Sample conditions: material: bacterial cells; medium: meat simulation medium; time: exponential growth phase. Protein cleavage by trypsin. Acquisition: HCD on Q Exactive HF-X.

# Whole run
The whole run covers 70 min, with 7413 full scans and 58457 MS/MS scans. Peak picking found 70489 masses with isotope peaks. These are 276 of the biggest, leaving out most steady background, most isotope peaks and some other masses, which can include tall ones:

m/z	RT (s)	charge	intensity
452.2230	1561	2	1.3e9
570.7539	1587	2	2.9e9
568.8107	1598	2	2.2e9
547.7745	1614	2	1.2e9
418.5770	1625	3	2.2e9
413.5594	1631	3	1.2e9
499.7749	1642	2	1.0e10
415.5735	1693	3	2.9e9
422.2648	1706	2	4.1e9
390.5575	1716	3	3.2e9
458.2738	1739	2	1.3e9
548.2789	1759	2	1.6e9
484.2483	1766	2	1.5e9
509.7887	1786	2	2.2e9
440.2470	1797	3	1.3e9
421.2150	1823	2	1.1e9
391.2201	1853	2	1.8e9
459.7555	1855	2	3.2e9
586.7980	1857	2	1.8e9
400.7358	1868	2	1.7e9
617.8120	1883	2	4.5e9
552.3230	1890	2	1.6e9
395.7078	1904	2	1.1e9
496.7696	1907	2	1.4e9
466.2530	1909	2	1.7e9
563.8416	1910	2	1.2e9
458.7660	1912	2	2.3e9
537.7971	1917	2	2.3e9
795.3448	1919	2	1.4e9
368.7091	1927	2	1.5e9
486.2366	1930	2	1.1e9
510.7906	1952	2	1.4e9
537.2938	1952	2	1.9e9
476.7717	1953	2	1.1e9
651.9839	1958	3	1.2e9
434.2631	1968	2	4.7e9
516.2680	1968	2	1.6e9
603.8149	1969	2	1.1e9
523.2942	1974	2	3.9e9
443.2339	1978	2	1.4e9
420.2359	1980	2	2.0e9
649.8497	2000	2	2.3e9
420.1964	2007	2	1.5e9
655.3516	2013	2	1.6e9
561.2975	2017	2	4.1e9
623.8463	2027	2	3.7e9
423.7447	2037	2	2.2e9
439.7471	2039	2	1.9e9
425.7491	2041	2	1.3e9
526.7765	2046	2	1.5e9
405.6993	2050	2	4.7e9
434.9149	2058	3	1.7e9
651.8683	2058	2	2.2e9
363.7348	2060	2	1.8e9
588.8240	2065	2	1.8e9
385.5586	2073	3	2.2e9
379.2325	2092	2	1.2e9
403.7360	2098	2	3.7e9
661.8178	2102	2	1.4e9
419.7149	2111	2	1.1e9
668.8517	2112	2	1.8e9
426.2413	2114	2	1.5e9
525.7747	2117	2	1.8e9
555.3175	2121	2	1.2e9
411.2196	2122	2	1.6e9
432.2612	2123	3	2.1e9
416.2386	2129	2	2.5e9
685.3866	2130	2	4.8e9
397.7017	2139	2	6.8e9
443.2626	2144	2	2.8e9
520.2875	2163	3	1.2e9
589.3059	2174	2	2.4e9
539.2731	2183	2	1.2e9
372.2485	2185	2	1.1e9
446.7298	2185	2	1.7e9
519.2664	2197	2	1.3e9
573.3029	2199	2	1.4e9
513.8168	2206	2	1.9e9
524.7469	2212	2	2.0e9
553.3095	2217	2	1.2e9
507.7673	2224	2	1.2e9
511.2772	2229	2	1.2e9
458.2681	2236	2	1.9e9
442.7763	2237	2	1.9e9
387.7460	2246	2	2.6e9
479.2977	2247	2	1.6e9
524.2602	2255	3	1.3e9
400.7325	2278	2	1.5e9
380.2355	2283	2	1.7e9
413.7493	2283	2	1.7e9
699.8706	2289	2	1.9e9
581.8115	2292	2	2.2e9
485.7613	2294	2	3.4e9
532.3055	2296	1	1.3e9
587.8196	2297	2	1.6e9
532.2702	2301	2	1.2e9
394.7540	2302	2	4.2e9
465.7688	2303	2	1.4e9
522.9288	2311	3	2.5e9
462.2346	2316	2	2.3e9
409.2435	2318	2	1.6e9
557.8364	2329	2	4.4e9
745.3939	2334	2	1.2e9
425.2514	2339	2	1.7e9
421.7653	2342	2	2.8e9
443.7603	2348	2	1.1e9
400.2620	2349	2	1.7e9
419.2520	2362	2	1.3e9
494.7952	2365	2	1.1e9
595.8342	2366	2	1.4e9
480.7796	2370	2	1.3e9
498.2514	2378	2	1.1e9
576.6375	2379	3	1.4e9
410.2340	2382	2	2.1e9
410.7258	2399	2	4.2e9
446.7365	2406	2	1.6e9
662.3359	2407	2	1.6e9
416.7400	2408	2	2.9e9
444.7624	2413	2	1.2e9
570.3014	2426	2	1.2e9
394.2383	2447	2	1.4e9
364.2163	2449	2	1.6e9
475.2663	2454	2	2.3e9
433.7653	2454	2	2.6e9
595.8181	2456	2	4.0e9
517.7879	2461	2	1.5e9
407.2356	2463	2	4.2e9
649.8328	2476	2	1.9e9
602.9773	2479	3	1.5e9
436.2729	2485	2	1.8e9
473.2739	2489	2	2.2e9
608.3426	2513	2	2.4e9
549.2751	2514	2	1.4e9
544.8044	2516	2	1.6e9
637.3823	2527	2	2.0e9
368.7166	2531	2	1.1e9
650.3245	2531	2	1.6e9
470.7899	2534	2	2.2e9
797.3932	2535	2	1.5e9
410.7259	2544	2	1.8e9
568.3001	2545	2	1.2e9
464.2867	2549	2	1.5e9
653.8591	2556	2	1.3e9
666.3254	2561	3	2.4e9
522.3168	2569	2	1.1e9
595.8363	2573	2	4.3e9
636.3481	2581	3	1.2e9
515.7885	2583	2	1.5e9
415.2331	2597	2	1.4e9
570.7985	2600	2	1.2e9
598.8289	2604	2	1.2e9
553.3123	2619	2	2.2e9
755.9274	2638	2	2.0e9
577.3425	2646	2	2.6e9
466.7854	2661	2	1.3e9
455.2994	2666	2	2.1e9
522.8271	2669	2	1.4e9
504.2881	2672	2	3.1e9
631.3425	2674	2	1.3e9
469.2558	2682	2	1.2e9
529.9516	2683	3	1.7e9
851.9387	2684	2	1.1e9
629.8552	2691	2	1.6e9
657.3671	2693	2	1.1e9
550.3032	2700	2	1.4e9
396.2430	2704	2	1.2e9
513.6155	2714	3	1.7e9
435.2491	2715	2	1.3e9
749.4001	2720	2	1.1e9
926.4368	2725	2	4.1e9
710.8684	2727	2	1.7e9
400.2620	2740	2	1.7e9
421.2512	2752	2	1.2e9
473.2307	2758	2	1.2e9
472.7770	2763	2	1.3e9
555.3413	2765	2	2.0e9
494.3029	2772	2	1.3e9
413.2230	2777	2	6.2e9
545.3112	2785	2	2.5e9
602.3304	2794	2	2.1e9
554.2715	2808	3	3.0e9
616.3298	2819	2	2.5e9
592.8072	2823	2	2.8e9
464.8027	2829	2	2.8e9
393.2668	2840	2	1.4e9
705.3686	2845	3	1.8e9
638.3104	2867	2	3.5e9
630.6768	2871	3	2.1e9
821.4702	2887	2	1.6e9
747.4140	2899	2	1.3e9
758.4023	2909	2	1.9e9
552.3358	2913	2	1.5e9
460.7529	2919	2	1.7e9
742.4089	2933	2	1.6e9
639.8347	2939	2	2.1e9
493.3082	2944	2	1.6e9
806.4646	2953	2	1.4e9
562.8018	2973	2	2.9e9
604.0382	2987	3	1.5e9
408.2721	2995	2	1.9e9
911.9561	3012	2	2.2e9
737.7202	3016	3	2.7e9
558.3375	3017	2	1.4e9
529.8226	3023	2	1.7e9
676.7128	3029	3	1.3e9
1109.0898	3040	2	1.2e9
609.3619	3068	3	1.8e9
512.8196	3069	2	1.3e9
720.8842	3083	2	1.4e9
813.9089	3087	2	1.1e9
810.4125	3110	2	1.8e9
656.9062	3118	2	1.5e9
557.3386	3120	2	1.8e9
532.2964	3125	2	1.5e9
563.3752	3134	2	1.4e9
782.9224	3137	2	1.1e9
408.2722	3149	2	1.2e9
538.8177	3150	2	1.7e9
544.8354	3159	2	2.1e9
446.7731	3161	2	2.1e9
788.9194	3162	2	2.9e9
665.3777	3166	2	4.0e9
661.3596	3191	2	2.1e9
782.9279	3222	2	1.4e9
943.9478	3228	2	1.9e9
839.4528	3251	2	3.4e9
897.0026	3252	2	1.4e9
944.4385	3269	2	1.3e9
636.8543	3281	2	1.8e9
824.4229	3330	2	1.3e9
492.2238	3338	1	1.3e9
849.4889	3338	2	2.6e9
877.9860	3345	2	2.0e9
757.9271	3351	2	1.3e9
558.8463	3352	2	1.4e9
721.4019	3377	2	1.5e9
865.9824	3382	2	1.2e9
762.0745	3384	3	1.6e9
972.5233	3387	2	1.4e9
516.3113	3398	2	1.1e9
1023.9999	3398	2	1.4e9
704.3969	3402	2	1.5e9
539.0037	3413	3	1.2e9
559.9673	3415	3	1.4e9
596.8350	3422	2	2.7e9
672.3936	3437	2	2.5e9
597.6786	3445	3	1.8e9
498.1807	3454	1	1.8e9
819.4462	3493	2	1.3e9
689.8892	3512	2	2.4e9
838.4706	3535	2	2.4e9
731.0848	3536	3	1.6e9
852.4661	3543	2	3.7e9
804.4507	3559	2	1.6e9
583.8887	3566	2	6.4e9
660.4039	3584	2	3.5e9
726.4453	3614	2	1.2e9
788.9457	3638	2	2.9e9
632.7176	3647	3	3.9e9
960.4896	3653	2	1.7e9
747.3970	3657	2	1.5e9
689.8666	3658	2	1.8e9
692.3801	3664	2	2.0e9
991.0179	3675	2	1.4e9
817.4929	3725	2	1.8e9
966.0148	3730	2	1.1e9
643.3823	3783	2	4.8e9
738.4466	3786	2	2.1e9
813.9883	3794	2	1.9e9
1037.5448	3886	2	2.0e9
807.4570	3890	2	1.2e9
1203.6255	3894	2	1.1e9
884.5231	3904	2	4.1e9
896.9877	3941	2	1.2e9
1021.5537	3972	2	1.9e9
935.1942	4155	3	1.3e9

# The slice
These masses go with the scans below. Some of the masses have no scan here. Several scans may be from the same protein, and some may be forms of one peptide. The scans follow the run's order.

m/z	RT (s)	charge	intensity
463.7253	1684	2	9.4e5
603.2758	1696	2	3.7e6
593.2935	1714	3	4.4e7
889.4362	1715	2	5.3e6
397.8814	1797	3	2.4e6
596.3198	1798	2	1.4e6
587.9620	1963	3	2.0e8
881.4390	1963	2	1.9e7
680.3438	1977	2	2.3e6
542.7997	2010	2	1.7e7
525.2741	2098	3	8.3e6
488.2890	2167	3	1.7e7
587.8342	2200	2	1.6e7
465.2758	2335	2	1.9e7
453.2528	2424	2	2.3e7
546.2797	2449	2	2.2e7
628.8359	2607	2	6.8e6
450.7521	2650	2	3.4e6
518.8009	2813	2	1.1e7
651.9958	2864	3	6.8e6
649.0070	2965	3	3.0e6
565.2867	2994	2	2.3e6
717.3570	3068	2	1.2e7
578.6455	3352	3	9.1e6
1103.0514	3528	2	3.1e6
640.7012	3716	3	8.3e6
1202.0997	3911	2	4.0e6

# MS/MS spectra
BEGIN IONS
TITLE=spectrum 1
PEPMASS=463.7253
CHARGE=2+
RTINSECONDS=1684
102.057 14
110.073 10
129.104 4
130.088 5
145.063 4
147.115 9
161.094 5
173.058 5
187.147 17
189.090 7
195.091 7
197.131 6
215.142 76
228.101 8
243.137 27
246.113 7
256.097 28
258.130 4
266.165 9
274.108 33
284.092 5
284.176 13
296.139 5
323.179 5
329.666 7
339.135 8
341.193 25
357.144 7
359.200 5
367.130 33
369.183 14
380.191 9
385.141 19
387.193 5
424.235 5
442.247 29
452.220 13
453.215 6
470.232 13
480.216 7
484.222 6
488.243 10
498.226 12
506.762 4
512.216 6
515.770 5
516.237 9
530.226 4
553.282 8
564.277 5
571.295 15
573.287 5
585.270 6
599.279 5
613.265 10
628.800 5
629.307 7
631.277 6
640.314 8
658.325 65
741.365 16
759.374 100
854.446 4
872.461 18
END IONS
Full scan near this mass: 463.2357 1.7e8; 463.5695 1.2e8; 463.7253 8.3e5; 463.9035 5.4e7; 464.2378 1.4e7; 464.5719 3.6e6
Peptide: no reliable match

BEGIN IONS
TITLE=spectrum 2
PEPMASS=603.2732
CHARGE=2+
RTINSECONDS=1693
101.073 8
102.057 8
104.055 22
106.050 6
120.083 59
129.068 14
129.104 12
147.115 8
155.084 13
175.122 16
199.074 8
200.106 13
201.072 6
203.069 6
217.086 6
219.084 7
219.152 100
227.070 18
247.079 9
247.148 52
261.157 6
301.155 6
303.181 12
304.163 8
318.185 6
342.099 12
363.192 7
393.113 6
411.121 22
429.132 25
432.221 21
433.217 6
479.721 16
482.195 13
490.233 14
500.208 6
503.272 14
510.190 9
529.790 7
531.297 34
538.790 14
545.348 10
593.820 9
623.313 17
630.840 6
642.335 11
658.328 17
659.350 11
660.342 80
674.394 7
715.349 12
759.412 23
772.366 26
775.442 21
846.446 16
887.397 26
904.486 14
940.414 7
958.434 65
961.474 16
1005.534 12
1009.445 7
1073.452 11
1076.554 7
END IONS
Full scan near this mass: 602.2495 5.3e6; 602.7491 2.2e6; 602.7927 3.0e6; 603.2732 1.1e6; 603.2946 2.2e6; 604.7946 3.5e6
Peptide: EDDSVEVQ[Deamidated]QR
Confidence: 65%
Also possible: EDDSVEVQQ[Deamidated]R (confidence 35%)
Protein: DUF1797 domain-containing protein (ykuJ, A0A1D2KYE3)
Labelled peaks (first sequence): immonium Q (101.073); a1 (102.057); y1 (175.122); a2 (217.086); b2-18 (227.070); y2 (303.181); b3-18 (342.099); b4-18 (429.132); y4 (531.297); y5-18 (642.335); y5 (660.342); y6 (759.412); y7 (846.446); y8 (961.474)

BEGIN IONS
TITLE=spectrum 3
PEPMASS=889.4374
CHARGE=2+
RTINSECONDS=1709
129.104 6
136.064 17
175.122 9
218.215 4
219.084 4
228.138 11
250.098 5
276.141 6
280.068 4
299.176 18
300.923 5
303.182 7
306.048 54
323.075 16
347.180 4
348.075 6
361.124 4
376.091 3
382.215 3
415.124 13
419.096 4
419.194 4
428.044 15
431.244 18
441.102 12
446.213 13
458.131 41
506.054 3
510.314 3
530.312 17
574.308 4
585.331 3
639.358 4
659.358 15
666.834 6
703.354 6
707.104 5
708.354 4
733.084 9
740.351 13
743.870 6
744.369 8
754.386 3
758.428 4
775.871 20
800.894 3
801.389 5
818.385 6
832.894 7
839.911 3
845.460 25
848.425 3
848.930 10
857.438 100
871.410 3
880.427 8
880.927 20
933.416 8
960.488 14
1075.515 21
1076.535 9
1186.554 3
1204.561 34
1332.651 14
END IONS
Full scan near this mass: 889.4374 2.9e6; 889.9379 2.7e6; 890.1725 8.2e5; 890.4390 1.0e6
Peptide: LNAM[Oxidation]KEDDSVEVQQR
Confidence: 99%
Protein: DUF1797 domain-containing protein (ykuJ, A0A1D2KYE3)
Labelled peaks: y1 (175.122); internal AM[Oxidation] (219.084); b2 (228.138); internal M[Oxidation]K (276.141); b3 (299.176); y2 (303.182); internal AM[Oxidation]K (347.180); b4-64 (382.215); y3 (431.244); b4 (446.213); b5-64 (510.314); y4 (530.312); b5 (574.308); b6-64 (639.358); y5 (659.358); y11^2 (666.834); b6 (703.354); y12-64^2 (708.354); y12^2 (740.351); y13-64^2 (743.870); y13-64^2 iso1 (744.369); b7-64 (754.386); y6 (758.428); y13^2 (775.871); y14-64^2 (800.894); y14-64^2 iso1 (801.389); b7 (818.385); y14^2 (832.894); y7 (845.460); parent-64^2 (857.438); parent-18^2 (880.427); parent-17^2 (880.927); b8 (933.416); y8 (960.488); y9 (1075.515); y10-18 (1186.554); y10 (1204.561); y11 (1332.651)

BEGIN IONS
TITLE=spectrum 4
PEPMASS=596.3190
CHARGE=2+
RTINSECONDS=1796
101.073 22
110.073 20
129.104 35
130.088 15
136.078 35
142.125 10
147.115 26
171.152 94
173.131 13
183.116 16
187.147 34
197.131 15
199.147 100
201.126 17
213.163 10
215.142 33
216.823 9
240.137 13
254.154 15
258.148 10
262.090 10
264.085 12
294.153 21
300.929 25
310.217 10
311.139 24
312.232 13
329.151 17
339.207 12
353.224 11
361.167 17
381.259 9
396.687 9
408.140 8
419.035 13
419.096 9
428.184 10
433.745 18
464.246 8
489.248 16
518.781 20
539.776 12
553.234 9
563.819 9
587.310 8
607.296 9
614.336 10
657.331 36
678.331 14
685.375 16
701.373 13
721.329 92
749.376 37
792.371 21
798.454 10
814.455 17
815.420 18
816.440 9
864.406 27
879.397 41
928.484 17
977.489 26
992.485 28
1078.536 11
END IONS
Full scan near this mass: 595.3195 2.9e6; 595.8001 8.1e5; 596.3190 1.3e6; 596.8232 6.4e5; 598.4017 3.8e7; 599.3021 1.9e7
Peptide: LTLDEEEKSK
Confidence: 95%
Protein: Formamidopyrimidine-DNA glycosylase (mutM, A0A1D2JZZ8)
Labelled peaks: y1-18 (129.104); y1-17 (130.088); y1 (147.115); a2 (187.147); b2-18 (197.131); b2 (215.142); b3-18 (310.217); y8^2 (489.248); y9^2 (539.776); parent-18^2 (587.310); y6 (749.376); y7 (864.406); y8 (977.489); y9 (1078.536)
Probably co-isolated: VVISAPASGDM[Oxidation]K (2+, m/z 595.81): b2 (199.147); y2 (294.153); b3 (312.232); y5 (553.234); y7 (721.329); y8 (792.371); y9 (879.397); y10 (992.485)

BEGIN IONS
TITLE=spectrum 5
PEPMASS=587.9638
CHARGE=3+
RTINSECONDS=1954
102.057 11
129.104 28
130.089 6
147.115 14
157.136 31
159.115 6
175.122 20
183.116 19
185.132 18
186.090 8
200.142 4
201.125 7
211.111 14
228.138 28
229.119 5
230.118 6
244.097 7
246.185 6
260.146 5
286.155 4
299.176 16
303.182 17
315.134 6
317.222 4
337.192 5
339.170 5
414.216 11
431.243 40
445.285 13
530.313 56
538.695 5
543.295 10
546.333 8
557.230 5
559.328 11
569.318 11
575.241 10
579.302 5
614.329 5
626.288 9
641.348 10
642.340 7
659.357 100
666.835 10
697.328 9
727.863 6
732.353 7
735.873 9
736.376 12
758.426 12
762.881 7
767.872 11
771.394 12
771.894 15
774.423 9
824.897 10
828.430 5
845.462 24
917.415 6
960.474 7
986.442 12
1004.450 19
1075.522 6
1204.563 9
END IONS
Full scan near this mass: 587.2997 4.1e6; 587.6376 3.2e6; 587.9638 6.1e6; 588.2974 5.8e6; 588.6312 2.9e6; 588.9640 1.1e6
Relative to scan 3, the neutral mass is about 15.99 Da lighter. Shared peaks include that scan's y3, y4, y5, y6, y7, y9, y10 and y11^2. Moved by the same mass, divided by the ion's charge: that scan's b8 to 917.415, y12^2 to 732.353, y13^2 to 767.872, y14^2 to 824.897.
Peptide: LNAMKEDDSVEVQQR
Confidence: 99%
Protein: DUF1797 domain-containing protein (ykuJ, A0A1D2KYE3)
Labelled peaks: immonium E (102.057); y1 (175.122); internal NA (186.090); a2 (200.142); b2-17 (211.111); b2 (228.138); internal MK (260.146); y2-17 (286.155); b3 (299.176); y2 (303.182); y3-17 (414.216); y3 (431.243); y4 (530.313); y5-18 (641.348); y5 (659.357); y11^2 (666.835); y12^2 (732.353); y6 (758.426); y13^2 (767.872); y14^2 (824.897); y7-17 (828.430); y7 (845.462); b8 (917.415); b9-18 (986.442); b9 (1004.450); y9 (1075.522); y10 (1204.563)

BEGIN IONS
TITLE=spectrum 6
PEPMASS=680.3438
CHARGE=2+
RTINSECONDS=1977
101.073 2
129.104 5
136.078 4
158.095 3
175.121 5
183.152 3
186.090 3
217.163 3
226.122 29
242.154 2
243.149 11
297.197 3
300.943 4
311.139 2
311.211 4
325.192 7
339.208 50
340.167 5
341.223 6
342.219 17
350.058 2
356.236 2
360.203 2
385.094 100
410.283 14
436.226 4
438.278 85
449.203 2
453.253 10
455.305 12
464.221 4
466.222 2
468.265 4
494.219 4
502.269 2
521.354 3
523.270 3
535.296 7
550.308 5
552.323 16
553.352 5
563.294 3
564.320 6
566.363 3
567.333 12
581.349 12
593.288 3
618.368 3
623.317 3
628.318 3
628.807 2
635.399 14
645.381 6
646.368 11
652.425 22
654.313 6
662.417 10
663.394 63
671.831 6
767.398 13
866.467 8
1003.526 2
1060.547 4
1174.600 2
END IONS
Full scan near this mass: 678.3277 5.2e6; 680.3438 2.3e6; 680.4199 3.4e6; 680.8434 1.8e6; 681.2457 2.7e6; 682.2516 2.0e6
Peptide: NANGHVLMYANR
Confidence: 90%
Protein: UvrABC system protein B (uvrB, A0A1D2LJC5)
Labelled peaks: immonium Y (136.078); a2 (158.095); y1 (175.121); b2 (186.090); y3 (360.203); a5 (466.222); b5 (494.219); y8^2 (502.269); y4 (523.270); b6 (593.288); y11^2 (623.317); y5 (654.313); parent-17^2 (671.831); y6 (767.398); y7 (866.467); y8 (1003.526); y9 (1060.547); y10 (1174.600)

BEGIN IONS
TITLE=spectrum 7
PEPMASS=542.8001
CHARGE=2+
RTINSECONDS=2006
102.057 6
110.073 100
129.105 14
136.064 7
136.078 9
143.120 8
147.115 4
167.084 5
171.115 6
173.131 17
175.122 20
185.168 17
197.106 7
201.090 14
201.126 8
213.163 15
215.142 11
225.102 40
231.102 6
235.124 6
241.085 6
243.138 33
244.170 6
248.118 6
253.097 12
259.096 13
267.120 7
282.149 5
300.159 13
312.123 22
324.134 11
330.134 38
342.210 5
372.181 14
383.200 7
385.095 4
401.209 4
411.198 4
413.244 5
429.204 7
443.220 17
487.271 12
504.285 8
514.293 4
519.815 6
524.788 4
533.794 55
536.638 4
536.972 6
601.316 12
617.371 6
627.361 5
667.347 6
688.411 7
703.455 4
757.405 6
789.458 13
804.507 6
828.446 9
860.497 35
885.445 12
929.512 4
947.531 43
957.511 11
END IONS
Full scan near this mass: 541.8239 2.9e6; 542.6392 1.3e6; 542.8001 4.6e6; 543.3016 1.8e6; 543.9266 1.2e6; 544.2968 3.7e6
Peptide: HSATASLLER
Confidence: 98%
Protein: UvrABC system protein B (uvrB, A0A1D2LJC5)
Labelled peaks: immonium E (102.057); immonium H (110.073); y1 (175.122); a2 (197.106); b2 (225.102); parent-18^2 (533.794); y5 (617.371); y6 (688.411); y7 (789.458); y8 (860.497); y9-18 (929.512); y9 (947.531)

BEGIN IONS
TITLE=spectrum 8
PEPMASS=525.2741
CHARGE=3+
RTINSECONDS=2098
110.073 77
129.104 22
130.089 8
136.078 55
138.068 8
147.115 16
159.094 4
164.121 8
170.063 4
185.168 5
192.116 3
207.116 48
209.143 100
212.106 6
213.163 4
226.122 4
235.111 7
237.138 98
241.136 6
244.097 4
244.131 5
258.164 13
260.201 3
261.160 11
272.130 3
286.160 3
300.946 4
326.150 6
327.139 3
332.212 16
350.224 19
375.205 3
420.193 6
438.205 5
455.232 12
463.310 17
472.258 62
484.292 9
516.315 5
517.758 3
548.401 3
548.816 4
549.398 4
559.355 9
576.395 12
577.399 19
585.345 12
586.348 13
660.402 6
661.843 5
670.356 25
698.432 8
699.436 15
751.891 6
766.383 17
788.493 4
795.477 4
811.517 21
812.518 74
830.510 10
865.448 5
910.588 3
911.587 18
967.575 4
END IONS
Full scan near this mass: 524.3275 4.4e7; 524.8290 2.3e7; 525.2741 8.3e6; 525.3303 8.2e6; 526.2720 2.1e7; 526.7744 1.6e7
Peptide: AYNEEHGITPTTIK
Confidence: 99%
Protein: UvrABC system protein B (uvrB, A0A1D2LJC5)
Labelled peaks: immonium H (110.073); y1-18 (129.104); y1-17 (130.089); immonium Y (136.078); y1 (147.115); a2 (207.116); b2 (235.111); y2 (260.201); y9^2 (484.292); y10^2 (548.816); y5 (559.355); y6 (660.402); y12-17^2 (661.843); y12^2 (670.356); y13^2 (751.891); y8 (830.510); y9 (967.575)
Probably co-isolated: HVIILPNNK (2+, m/z 524.33): b2 (237.138); y2 (261.160); b3 (350.224); y3 (375.205); b4 (463.310); y4 (472.258); b5 (576.395); y5 (585.345); y6 (698.432); y7 (811.517); y8 (910.588)

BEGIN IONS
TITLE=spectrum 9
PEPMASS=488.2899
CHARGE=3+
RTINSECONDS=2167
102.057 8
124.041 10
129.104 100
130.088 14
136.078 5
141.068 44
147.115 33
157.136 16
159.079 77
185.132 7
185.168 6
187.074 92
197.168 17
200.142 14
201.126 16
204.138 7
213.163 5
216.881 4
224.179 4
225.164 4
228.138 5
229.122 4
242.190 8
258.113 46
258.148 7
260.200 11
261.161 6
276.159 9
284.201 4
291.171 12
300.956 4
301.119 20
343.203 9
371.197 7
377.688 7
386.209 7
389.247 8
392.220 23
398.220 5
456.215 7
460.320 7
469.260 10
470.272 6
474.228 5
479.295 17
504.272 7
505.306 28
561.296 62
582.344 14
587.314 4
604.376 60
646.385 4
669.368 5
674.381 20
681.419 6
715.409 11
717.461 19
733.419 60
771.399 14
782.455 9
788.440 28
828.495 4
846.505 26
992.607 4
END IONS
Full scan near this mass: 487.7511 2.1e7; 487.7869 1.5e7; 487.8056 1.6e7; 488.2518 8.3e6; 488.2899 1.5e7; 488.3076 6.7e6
Peptide: DLNKPTLVIAHNK
Confidence: 90%
Protein: UvrABC system protein B (uvrB, A0A1D2LJC5)
Labelled peaks: y1-18 (129.104); y1-17 (130.088); y1 (147.115); a2 (201.126); b2 (229.122); y2 (261.161); y7-17^2 (389.247); y3 (398.220); y4 (469.260); y5 (582.344); b6 (669.368); y6 (681.419); b7 (782.455); y9 (992.607)
Probably co-isolated: KISADSIIK (2+, m/z 487.81): b2 (242.190); y2 (260.200); y4 (460.320); y6 (646.385); b7 (715.409); y7 (733.419); b8 (828.495); y8 (846.505)

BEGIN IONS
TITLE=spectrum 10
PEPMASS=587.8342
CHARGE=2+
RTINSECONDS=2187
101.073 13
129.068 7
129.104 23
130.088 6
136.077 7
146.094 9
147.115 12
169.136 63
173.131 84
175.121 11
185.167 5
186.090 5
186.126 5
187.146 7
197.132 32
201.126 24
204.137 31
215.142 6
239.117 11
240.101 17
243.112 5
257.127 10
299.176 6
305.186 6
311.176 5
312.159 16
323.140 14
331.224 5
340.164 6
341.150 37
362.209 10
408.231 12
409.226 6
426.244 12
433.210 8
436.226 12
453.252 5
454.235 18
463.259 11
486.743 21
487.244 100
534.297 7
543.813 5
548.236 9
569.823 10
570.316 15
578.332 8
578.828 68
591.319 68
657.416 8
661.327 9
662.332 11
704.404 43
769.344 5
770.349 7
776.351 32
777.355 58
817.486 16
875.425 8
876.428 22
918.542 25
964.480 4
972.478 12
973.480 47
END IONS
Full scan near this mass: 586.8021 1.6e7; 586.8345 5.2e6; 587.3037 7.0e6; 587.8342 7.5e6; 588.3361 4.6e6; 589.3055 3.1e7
Peptide: QQTLLGATGTGK
Confidence: 99%
Protein: UvrABC system protein B (uvrB, A0A1D2LJC5)
Labelled peaks: a1 (101.073); y1-18 (129.104); y1-17 (130.088); y1 (147.115); y2-18 (186.126); y2 (204.137); b2-18 (239.117); b2-17 (240.101); b2 (257.127); y3 (305.186); b3-18 (340.164); b3-17 (341.150); y4 (362.209); b4-18 (453.252); b4-17 (454.235); y5 (463.259); y6 (534.297); parent-18^2 (578.828); y7 (591.319); y8 (704.404); y9 (817.486); y10 (918.542)

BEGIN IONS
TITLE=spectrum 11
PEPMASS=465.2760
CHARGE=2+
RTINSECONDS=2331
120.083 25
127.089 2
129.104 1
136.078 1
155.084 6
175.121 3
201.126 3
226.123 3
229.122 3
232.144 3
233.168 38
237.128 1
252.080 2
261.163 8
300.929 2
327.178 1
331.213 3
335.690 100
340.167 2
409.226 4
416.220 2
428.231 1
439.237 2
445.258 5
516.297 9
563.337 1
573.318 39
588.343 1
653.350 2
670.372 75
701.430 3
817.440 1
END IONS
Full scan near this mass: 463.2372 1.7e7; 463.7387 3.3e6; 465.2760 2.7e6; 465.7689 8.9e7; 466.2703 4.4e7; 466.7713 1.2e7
Peptide: VELAEQLK
Confidence: 90%
Protein: UvrABC system protein B (uvrB, A0A1D2LJC5)
Labelled peaks: a2 (201.126); b2 (229.122); y5 (588.343); y6 (701.430)

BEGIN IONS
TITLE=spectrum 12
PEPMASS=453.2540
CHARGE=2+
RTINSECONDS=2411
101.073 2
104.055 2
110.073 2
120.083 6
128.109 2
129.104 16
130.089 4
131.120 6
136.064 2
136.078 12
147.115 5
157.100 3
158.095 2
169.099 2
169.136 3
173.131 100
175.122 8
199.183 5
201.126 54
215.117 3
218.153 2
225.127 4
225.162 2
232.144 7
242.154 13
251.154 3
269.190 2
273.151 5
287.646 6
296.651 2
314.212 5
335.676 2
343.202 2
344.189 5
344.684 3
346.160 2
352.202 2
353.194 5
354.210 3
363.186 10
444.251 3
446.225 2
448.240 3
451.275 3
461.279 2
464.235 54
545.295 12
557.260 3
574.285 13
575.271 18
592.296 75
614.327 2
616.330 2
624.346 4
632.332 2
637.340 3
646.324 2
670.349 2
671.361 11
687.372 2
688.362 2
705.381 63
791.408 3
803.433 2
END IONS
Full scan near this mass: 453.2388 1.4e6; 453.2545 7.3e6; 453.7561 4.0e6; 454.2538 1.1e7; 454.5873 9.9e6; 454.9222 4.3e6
Peptide: SLIQTMGR
Confidence: 95%
Protein: UvrABC system protein B (uvrB, A0A1D2LJC5)
Labelled peaks: immonium Q (101.073); immonium M (104.055); y1-17 (158.095); a2 (173.131); y1 (175.122); b2 (201.126); y2-17 (215.117); y2 (232.144); internal IQ (242.154); y5-18^2 (287.646); y5^2 (296.651); b3 (314.212); internal IQT (343.202); y6-18^2 (344.189); y6-17^2 (344.684); y3-17 (346.160); y6^2 (353.194); y3 (363.186); parent-18^2 (444.251); y4-18 (446.225); y4 (464.235); y5-18 (574.285); y5-17 (575.271); y5 (592.296); y6-18 (687.372); y6 (705.381)

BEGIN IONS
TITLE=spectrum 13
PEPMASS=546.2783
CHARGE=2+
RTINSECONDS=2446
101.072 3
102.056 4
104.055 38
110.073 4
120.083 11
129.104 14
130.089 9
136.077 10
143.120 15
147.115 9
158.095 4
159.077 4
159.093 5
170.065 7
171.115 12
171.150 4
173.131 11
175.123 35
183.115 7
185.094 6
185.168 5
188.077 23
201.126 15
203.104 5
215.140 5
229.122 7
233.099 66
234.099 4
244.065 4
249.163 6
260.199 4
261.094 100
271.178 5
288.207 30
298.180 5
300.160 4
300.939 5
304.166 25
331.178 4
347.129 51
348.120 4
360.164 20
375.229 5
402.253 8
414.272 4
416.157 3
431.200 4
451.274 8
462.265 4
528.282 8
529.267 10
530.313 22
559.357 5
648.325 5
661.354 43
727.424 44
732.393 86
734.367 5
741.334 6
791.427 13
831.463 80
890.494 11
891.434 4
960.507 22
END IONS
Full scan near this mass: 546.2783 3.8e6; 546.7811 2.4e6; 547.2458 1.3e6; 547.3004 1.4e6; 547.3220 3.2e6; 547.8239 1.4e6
Peptide: MEVAMQNIR
Confidence: 99%
Protein: UvrABC system protein B (uvrB, A0A1D2LJC5)
Labelled peaks: immonium Q (101.072); immonium E (102.056); immonium M (104.055); internal VA-28 (143.120); y1-17 (158.095); internal VA (171.115); y1 (175.123); internal EV-28 (201.126); internal EV (229.122); a2 (233.099); b2 (261.094); y2-17 (271.178); y2 (288.207); internal EVA (300.160); y5^2 (331.178); b3 (360.164); y3 (402.253); b4 (431.200); y4 (530.313); y5 (661.354); y6 (732.393); y7 (831.463); y8 (960.507)
Probably co-isolated: TTVSELSLDK (2+, m/z 546.80): y1 (147.115); b2 (203.104); y3 (375.229); y4 (462.265); y7 (791.427); y8 (890.494)

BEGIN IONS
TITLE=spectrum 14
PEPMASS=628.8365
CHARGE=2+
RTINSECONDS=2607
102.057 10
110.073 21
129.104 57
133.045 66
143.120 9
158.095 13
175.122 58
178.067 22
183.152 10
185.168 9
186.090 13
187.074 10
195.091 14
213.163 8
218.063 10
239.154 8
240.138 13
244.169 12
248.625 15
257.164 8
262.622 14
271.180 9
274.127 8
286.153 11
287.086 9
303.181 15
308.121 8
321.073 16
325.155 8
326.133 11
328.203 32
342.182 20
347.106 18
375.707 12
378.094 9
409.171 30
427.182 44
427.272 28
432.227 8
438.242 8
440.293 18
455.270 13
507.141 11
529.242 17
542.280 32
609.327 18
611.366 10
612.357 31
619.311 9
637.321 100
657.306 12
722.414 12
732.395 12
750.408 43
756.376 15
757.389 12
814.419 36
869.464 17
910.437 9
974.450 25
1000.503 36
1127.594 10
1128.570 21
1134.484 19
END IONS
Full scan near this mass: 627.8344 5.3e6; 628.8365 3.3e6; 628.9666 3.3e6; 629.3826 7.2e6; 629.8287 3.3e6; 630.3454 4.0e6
Peptide: KQMLVDYGFR
Confidence: 99%
Protein: UvrABC system protein B (uvrB, A0A1D2LJC5)
Labelled peaks: y1-17 (158.095); y1 (175.122); b2-18 (239.154); b2-17 (240.138); b2 (257.164); y4 (542.280); y5 (657.306); y6 (756.376); y7 (869.464); y8 (1000.503); y9 (1128.570)

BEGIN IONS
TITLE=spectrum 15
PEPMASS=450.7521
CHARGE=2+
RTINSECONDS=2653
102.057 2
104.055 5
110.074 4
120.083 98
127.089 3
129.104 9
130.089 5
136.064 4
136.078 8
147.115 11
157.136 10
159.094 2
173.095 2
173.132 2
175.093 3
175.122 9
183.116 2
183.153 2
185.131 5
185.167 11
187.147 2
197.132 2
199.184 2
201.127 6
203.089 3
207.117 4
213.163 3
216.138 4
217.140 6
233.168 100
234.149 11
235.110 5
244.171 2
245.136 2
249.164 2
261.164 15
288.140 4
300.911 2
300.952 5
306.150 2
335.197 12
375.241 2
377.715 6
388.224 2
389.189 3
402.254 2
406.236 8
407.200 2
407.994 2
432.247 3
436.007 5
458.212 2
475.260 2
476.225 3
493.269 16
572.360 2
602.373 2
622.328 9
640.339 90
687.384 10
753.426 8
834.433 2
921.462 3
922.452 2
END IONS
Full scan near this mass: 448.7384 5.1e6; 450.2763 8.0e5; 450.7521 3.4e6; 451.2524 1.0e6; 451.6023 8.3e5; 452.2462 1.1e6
Peptide: FIFSATSK
Confidence: 99%
Protein: TetR/AcrR family transcriptional regulator (CNY62_00560, A0A1D2LYN6)
Labelled peaks: immonium F (120.083); y1-18 (129.104); y1-17 (130.089); y1 (147.115); internal AT (173.095); internal FS-28 (207.117); y2-18 (216.138); a2 (233.168); y2 (234.149); internal FS (235.110); b2 (261.164); internal FSA-18 (288.140); internal FSA (306.150); y3 (335.197); y4-18 (388.224); y4 (406.236); internal FSAT (407.200); y5-18 (475.260); y5 (493.269); y6-18 (622.328); y6 (640.339); y7 (753.426)

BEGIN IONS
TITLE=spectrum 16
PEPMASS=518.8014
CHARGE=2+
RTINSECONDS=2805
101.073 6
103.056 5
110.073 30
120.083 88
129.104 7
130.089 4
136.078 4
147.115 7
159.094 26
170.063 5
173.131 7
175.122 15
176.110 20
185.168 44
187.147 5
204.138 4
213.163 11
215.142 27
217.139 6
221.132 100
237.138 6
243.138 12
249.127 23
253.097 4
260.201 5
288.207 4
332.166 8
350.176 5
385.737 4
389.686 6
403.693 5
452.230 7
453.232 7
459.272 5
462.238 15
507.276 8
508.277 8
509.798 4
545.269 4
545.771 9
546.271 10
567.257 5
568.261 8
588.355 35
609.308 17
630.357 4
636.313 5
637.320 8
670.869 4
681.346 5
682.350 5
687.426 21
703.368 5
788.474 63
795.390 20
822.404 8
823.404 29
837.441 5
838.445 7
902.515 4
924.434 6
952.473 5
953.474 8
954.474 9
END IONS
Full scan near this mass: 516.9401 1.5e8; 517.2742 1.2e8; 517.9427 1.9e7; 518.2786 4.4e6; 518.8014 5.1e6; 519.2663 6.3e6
Peptide: TFTVSNVIR
Confidence: 99%
Protein: UvrABC system protein B (uvrB, A0A1D2LJC5)
Labelled peaks: immonium F (120.083); y1 (175.122); internal VI-28 (185.168); internal VI (213.163); a2 (221.132); b2 (249.127); y2 (288.207); b3-18 (332.166); b3 (350.176); y7-18^2 (385.737); y8-18^2 (459.272); parent-18^2 (509.798); y5 (588.355); y6 (687.426); y7 (788.474)
Probably co-isolated: IEWFGSNGK (2+, m/z 519.26): y1 (147.115); y2 (204.138); b2 (243.138); y5 (462.238); y6 (609.308); y7 (795.390); y8 (924.434)

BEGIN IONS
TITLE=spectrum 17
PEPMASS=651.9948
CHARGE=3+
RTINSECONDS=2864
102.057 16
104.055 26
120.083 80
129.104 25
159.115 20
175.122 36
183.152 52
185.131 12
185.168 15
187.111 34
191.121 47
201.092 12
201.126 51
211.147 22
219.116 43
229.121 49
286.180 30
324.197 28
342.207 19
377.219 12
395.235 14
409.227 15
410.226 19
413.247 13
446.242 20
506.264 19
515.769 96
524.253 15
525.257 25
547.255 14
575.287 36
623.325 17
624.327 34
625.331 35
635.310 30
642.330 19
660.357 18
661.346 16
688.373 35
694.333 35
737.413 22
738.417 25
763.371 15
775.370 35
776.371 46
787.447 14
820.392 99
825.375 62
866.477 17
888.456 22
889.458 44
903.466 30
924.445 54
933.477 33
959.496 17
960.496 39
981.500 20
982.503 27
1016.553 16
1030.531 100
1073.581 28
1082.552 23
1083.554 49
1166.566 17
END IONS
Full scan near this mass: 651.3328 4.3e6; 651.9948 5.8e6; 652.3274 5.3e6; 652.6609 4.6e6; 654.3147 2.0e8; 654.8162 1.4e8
Peptide: KFGTMEMVPLGQEETTR
Confidence: 99%
Protein: Formamidopyrimidine-DNA glycosylase (mutM, A0A1D2JZZ8)
Labelled peaks: immonium E (102.057); immonium M (104.055); immonium F (120.083); y1 (175.122); y3 (377.219); y4 (506.264); y9^2 (515.769); y5 (635.310); b6 (694.333); y6 (763.371); y7 (820.392); b7 (825.375); b8 (924.445); y8 (933.477); y9 (1030.531)
Probably co-isolated: EVLAIDINEER (2+, m/z 650.85): b2 (229.121); b3 (342.207); b4 (413.247); y4 (547.255); y6 (775.370); y7 (888.456); y8 (959.496)

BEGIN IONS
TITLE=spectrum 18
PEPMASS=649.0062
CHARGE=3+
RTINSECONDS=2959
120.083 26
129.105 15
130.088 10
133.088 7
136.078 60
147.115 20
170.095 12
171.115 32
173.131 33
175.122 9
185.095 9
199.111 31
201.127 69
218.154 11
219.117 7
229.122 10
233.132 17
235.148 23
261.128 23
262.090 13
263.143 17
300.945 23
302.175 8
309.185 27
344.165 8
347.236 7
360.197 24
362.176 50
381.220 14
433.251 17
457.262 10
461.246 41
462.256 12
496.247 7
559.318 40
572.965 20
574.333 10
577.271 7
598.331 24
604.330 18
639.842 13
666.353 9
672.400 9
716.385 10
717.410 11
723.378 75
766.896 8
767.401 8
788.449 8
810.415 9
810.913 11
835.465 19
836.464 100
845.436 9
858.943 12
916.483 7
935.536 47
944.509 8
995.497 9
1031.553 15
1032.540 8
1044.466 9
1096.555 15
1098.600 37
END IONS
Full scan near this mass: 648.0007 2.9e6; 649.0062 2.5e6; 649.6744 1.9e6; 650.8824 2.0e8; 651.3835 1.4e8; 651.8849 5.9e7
Peptide: DIPSTADTLSVEQHLYR
Confidence: 90%
Protein: TetR/AcrR family transcriptional regulator (CNY62_00560, A0A1D2LYN6)
Labelled peaks: immonium Y (136.078); y1 (175.122); a2 (201.127); b2 (229.122); b5-18 (496.247); y15^3 (572.965); y5 (716.385); y13^2 (766.896); y13^2 iso1 (767.401); y14^2 (810.415); y14^2 iso1 (810.913); y6 (845.436); y15^2 (858.943); y7 (944.509); y8 (1031.553)
Probably co-isolated: TPYVIGGLDYAK (2+, m/z 648.86): y1 (147.115); b2 (199.111); y2 (218.154); b3 (362.176); y3 (381.220); b4 (461.246); b5 (574.333); y6 (666.353); y7 (723.378); y8 (836.464); y9 (935.536); y10 (1098.600)

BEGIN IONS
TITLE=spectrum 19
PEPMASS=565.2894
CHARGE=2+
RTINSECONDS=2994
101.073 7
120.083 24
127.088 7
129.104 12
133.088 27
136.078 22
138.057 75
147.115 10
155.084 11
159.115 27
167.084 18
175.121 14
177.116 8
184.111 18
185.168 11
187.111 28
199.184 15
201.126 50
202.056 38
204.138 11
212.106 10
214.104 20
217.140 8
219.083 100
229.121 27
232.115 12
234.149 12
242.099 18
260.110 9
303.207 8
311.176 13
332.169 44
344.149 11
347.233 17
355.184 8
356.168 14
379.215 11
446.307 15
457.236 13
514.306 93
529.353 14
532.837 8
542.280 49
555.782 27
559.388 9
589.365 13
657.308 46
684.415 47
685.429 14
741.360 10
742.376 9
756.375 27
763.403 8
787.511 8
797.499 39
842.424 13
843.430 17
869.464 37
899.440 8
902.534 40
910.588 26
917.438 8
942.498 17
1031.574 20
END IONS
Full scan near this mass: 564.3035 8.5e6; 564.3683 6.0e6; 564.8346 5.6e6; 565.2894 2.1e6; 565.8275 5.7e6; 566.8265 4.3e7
Peptide: QMLVDYGFR selected as M+1
Confidence: 99%
Protein: UvrABC system protein B (uvrB, A0A1D2LJC5)
Labelled peaks: a1 (101.073); immonium F (120.083); immonium Y (136.078); y1 (175.121); a2 (232.115); b2-18 (242.099); b2 (260.110); b3-18 (355.184); b3-17 (356.168); y3 (379.215); y4 (542.280); parent-18^2 (555.782); y5 (657.308); y6 (756.375); y7 (869.464)

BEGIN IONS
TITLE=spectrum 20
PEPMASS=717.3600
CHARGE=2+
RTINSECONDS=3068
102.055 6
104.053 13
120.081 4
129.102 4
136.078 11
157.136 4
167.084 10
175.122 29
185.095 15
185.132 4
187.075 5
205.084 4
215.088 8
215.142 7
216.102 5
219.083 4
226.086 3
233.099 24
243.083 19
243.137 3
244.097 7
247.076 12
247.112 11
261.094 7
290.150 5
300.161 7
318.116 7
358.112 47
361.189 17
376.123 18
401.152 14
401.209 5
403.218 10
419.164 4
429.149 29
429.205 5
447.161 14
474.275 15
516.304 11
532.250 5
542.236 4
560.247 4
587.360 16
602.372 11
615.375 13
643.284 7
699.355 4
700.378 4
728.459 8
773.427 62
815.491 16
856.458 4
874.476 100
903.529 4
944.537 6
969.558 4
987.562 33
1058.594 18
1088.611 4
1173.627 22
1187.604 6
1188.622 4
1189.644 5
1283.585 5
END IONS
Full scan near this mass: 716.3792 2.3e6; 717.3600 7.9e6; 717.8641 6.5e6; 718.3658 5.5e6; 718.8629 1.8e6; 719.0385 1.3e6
Peptide: EMDALTGEIIADR
Confidence: 99%
Protein: UvrABC system protein B (uvrB, A0A1D2LJC5)
Labelled peaks: a1 (102.055); immonium M (104.053); internal AL-28 (157.136); y1 (175.122); internal AL (185.132); internal DA (187.075); internal LT (215.142); internal MD-28 (219.083); a2 (233.099); b2-18 (243.083); internal EI (243.137); internal MD (247.076); b2 (261.094); y2 (290.150); internal DAL (300.161); internal MDA (318.116); b3-18 (358.112); y3 (361.189); b3 (376.123); internal DALT (401.209); a4 (419.164); b4-18 (429.149); b4 (447.161); y4 (474.275); a5 (532.250); b5-18 (542.236); b5 (560.247); y5 (587.360); b6-18 (643.284); y7 (773.427); y8-18 (856.458); y8 (874.476); y9-18 (969.558); y9 (987.562); y10 (1058.594); y11 (1173.627)

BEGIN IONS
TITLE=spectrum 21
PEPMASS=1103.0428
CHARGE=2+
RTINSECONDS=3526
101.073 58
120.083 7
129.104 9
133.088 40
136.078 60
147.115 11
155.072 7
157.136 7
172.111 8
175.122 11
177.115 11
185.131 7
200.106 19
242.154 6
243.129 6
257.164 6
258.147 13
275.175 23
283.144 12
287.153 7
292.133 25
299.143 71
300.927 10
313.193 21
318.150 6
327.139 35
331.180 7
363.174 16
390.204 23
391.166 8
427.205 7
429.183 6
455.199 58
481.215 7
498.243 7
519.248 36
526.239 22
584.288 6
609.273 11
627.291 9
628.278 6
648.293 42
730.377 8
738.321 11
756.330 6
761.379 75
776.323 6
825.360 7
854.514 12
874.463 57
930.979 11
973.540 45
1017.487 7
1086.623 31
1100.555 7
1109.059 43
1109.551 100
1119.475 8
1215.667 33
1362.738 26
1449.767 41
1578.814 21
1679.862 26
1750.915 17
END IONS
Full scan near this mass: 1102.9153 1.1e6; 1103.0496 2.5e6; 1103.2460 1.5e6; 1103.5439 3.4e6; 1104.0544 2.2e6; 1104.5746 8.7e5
Peptide: YYQATESFEIVILEEDQK
Confidence: 90%
Protein: DUF1797 domain-containing protein (ykuJ, A0A1D2KYE3)
Labelled peaks: immonium Q (101.073); immonium F (120.083); y1-18 (129.104); immonium Y (136.078); y1 (147.115); internal QA-28 (172.111); internal QA (200.106); y2-18 (257.164); y2-17 (258.147); y2 (275.175); internal YQ (292.133); a2 (299.143); b2 (327.139); internal YQA (363.174); y3 (390.204); a3 (427.205); b3 (455.199); a4 (498.243); y4 (519.248); b4 (526.239); b5-18 (609.273); b5 (627.291); y5 (648.293); b6-18 (738.321); b6 (756.330); y6 (761.379); b7-18 (825.360); y7 (874.463); y16-18^2 (930.979); y8 (973.540); y9 (1086.623); b9 (1119.475); y10 (1215.667); y11 (1362.738); y12 (1449.767); y13 (1578.814); y14 (1679.862); y15 (1750.915)

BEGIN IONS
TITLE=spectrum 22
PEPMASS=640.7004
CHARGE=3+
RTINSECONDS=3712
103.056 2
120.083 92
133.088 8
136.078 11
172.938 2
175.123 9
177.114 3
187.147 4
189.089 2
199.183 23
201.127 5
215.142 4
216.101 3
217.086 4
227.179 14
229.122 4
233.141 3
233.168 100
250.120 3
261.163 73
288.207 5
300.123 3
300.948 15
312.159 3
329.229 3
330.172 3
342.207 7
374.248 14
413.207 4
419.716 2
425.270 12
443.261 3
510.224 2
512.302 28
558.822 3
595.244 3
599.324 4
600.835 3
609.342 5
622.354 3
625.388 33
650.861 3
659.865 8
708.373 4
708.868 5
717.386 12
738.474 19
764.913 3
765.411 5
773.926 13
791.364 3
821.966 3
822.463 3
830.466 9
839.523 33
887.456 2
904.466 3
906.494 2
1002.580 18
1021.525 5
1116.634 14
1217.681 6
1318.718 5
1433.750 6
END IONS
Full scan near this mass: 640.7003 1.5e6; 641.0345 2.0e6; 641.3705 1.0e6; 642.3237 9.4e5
Peptide: FLLLDTTNYTILSHLR
Confidence: 99%
Protein: Formamidopyrimidine-DNA glycosylase (mutM, A0A1D2JZZ8)
Labelled peaks: immonium F (120.083); immonium Y (136.078); y1 (175.123); internal TI-28 (187.147); internal DT-28 (189.089); internal LL-28 (199.183); internal LS (201.127); internal TI (215.142); internal TN (216.101); internal DT (217.086); internal LL (227.179); internal LD (229.122); a2 (233.168); b2 (261.163); y2 (288.207); internal LDT-18 (312.159); internal LDT (330.172); internal LLD (342.207); b3 (374.248); y3 (425.270); y4 (512.302); y9^2 (558.822); y10-17^2 (600.835); y10^2 (609.342); y5 (625.388); y11-18^2 (650.861); y11^2 (659.865); y12-18^2 (708.373); y12-17^2 (708.868); y12^2 (717.386); y6 (738.474); y13-18^2 (764.913); y13-17^2 (765.411); y13^2 (773.926); y14-17^2 (821.966); y14-17^2 iso1 (822.463); y14^2 (830.466); y7 (839.523); y8 (1002.580); y9 (1116.634); y10 (1217.681); y11 (1318.718); y12 (1433.750)

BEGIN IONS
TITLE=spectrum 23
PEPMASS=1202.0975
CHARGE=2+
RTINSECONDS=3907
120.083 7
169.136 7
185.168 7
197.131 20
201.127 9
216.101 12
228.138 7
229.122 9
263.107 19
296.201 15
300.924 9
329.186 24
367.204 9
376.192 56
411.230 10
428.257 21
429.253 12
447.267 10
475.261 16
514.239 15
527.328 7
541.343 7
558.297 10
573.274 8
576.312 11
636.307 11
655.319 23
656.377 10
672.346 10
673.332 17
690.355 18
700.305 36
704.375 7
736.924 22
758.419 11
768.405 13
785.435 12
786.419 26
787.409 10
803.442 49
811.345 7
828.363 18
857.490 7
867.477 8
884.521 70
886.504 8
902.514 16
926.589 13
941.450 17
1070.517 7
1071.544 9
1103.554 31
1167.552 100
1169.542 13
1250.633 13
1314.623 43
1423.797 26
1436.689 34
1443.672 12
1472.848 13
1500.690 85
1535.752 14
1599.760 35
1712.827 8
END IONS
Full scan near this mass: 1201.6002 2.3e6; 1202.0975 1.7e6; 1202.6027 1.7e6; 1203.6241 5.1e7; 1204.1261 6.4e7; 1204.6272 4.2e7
Peptide: no peptide assigned

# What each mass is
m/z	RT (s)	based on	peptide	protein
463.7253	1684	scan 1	unassigned	-
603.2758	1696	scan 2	EDDSVEVQ[Deamidated]QR (site uncertain)	ykuJ
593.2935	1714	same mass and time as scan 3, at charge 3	LNAM[Oxidation]KEDDSVEVQQR	ykuJ
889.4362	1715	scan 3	LNAM[Oxidation]KEDDSVEVQQR	ykuJ
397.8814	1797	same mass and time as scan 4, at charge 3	LTLDEEEKSK	mutM
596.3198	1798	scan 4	LTLDEEEKSK	mutM
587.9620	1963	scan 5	LNAMKEDDSVEVQQR	ykuJ
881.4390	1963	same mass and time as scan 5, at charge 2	LNAMKEDDSVEVQQR	ykuJ
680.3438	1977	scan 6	NANGHVLMYANR	uvrB
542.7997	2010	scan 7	HSATASLLER	uvrB
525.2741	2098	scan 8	AYNEEHGITPTTIK	uvrB
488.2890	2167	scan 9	DLNKPTLVIAHNK	uvrB
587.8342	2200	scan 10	QQTLLGATGTGK	uvrB
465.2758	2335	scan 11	VELAEQLK	uvrB
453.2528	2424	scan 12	SLIQTMGR	uvrB
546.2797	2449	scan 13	MEVAMQNIR	uvrB
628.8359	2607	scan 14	KQMLVDYGFR	uvrB
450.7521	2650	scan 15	FIFSATSK	TetR/AcrR family transcriptional regulator (A0A1D2LYN6)
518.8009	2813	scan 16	TFTVSNVIR	uvrB
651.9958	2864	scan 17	KFGTMEMVPLGQEETTR	mutM
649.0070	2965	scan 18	DIPSTADTLSVEQHLYR	TetR/AcrR family transcriptional regulator (A0A1D2LYN6)
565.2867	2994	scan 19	QMLVDYGFR selected as M+1	uvrB
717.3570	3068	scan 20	EMDALTGEIIADR	uvrB
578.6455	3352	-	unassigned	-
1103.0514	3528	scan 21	YYQATESFEIVILEEDQK	ykuJ
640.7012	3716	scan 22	FLLLDTTNYTILSHLR	mutM
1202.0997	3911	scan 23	unassigned	-

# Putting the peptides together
- Scans 2, 3, 5 and 21: 3 peptides of DUF1797 domain-containing protein (ykuJ, A0A1D2KYE3). These scans cover residues 11-25 and 39-56 of its 77 residues.
- Scans 4, 17 and 22: 3 peptides of Formamidopyrimidine-DNA glycosylase (mutM, A0A1D2JZZ8). These scans cover residues 60-75, 82-91 and 112-128 of its 277 residues.
- Scans 6, 7, 8, 9, 10, 11, 12, 13, 14, 16, 19 and 20: 12 peptides of UvrABC system protein B (uvrB, A0A1D2LJC5). These scans cover residues 35-68, 125-134, 227-239, 257-273, 359-368, 534-541, 545-556 and 577-590 of its 653 residues.
- Scans 15 and 18: 2 peptides of TetR/AcrR family transcriptional regulator (CNY62_00560, A0A1D2LYN6). These scans cover residues 81-97 and 163-170 of its 207 residues.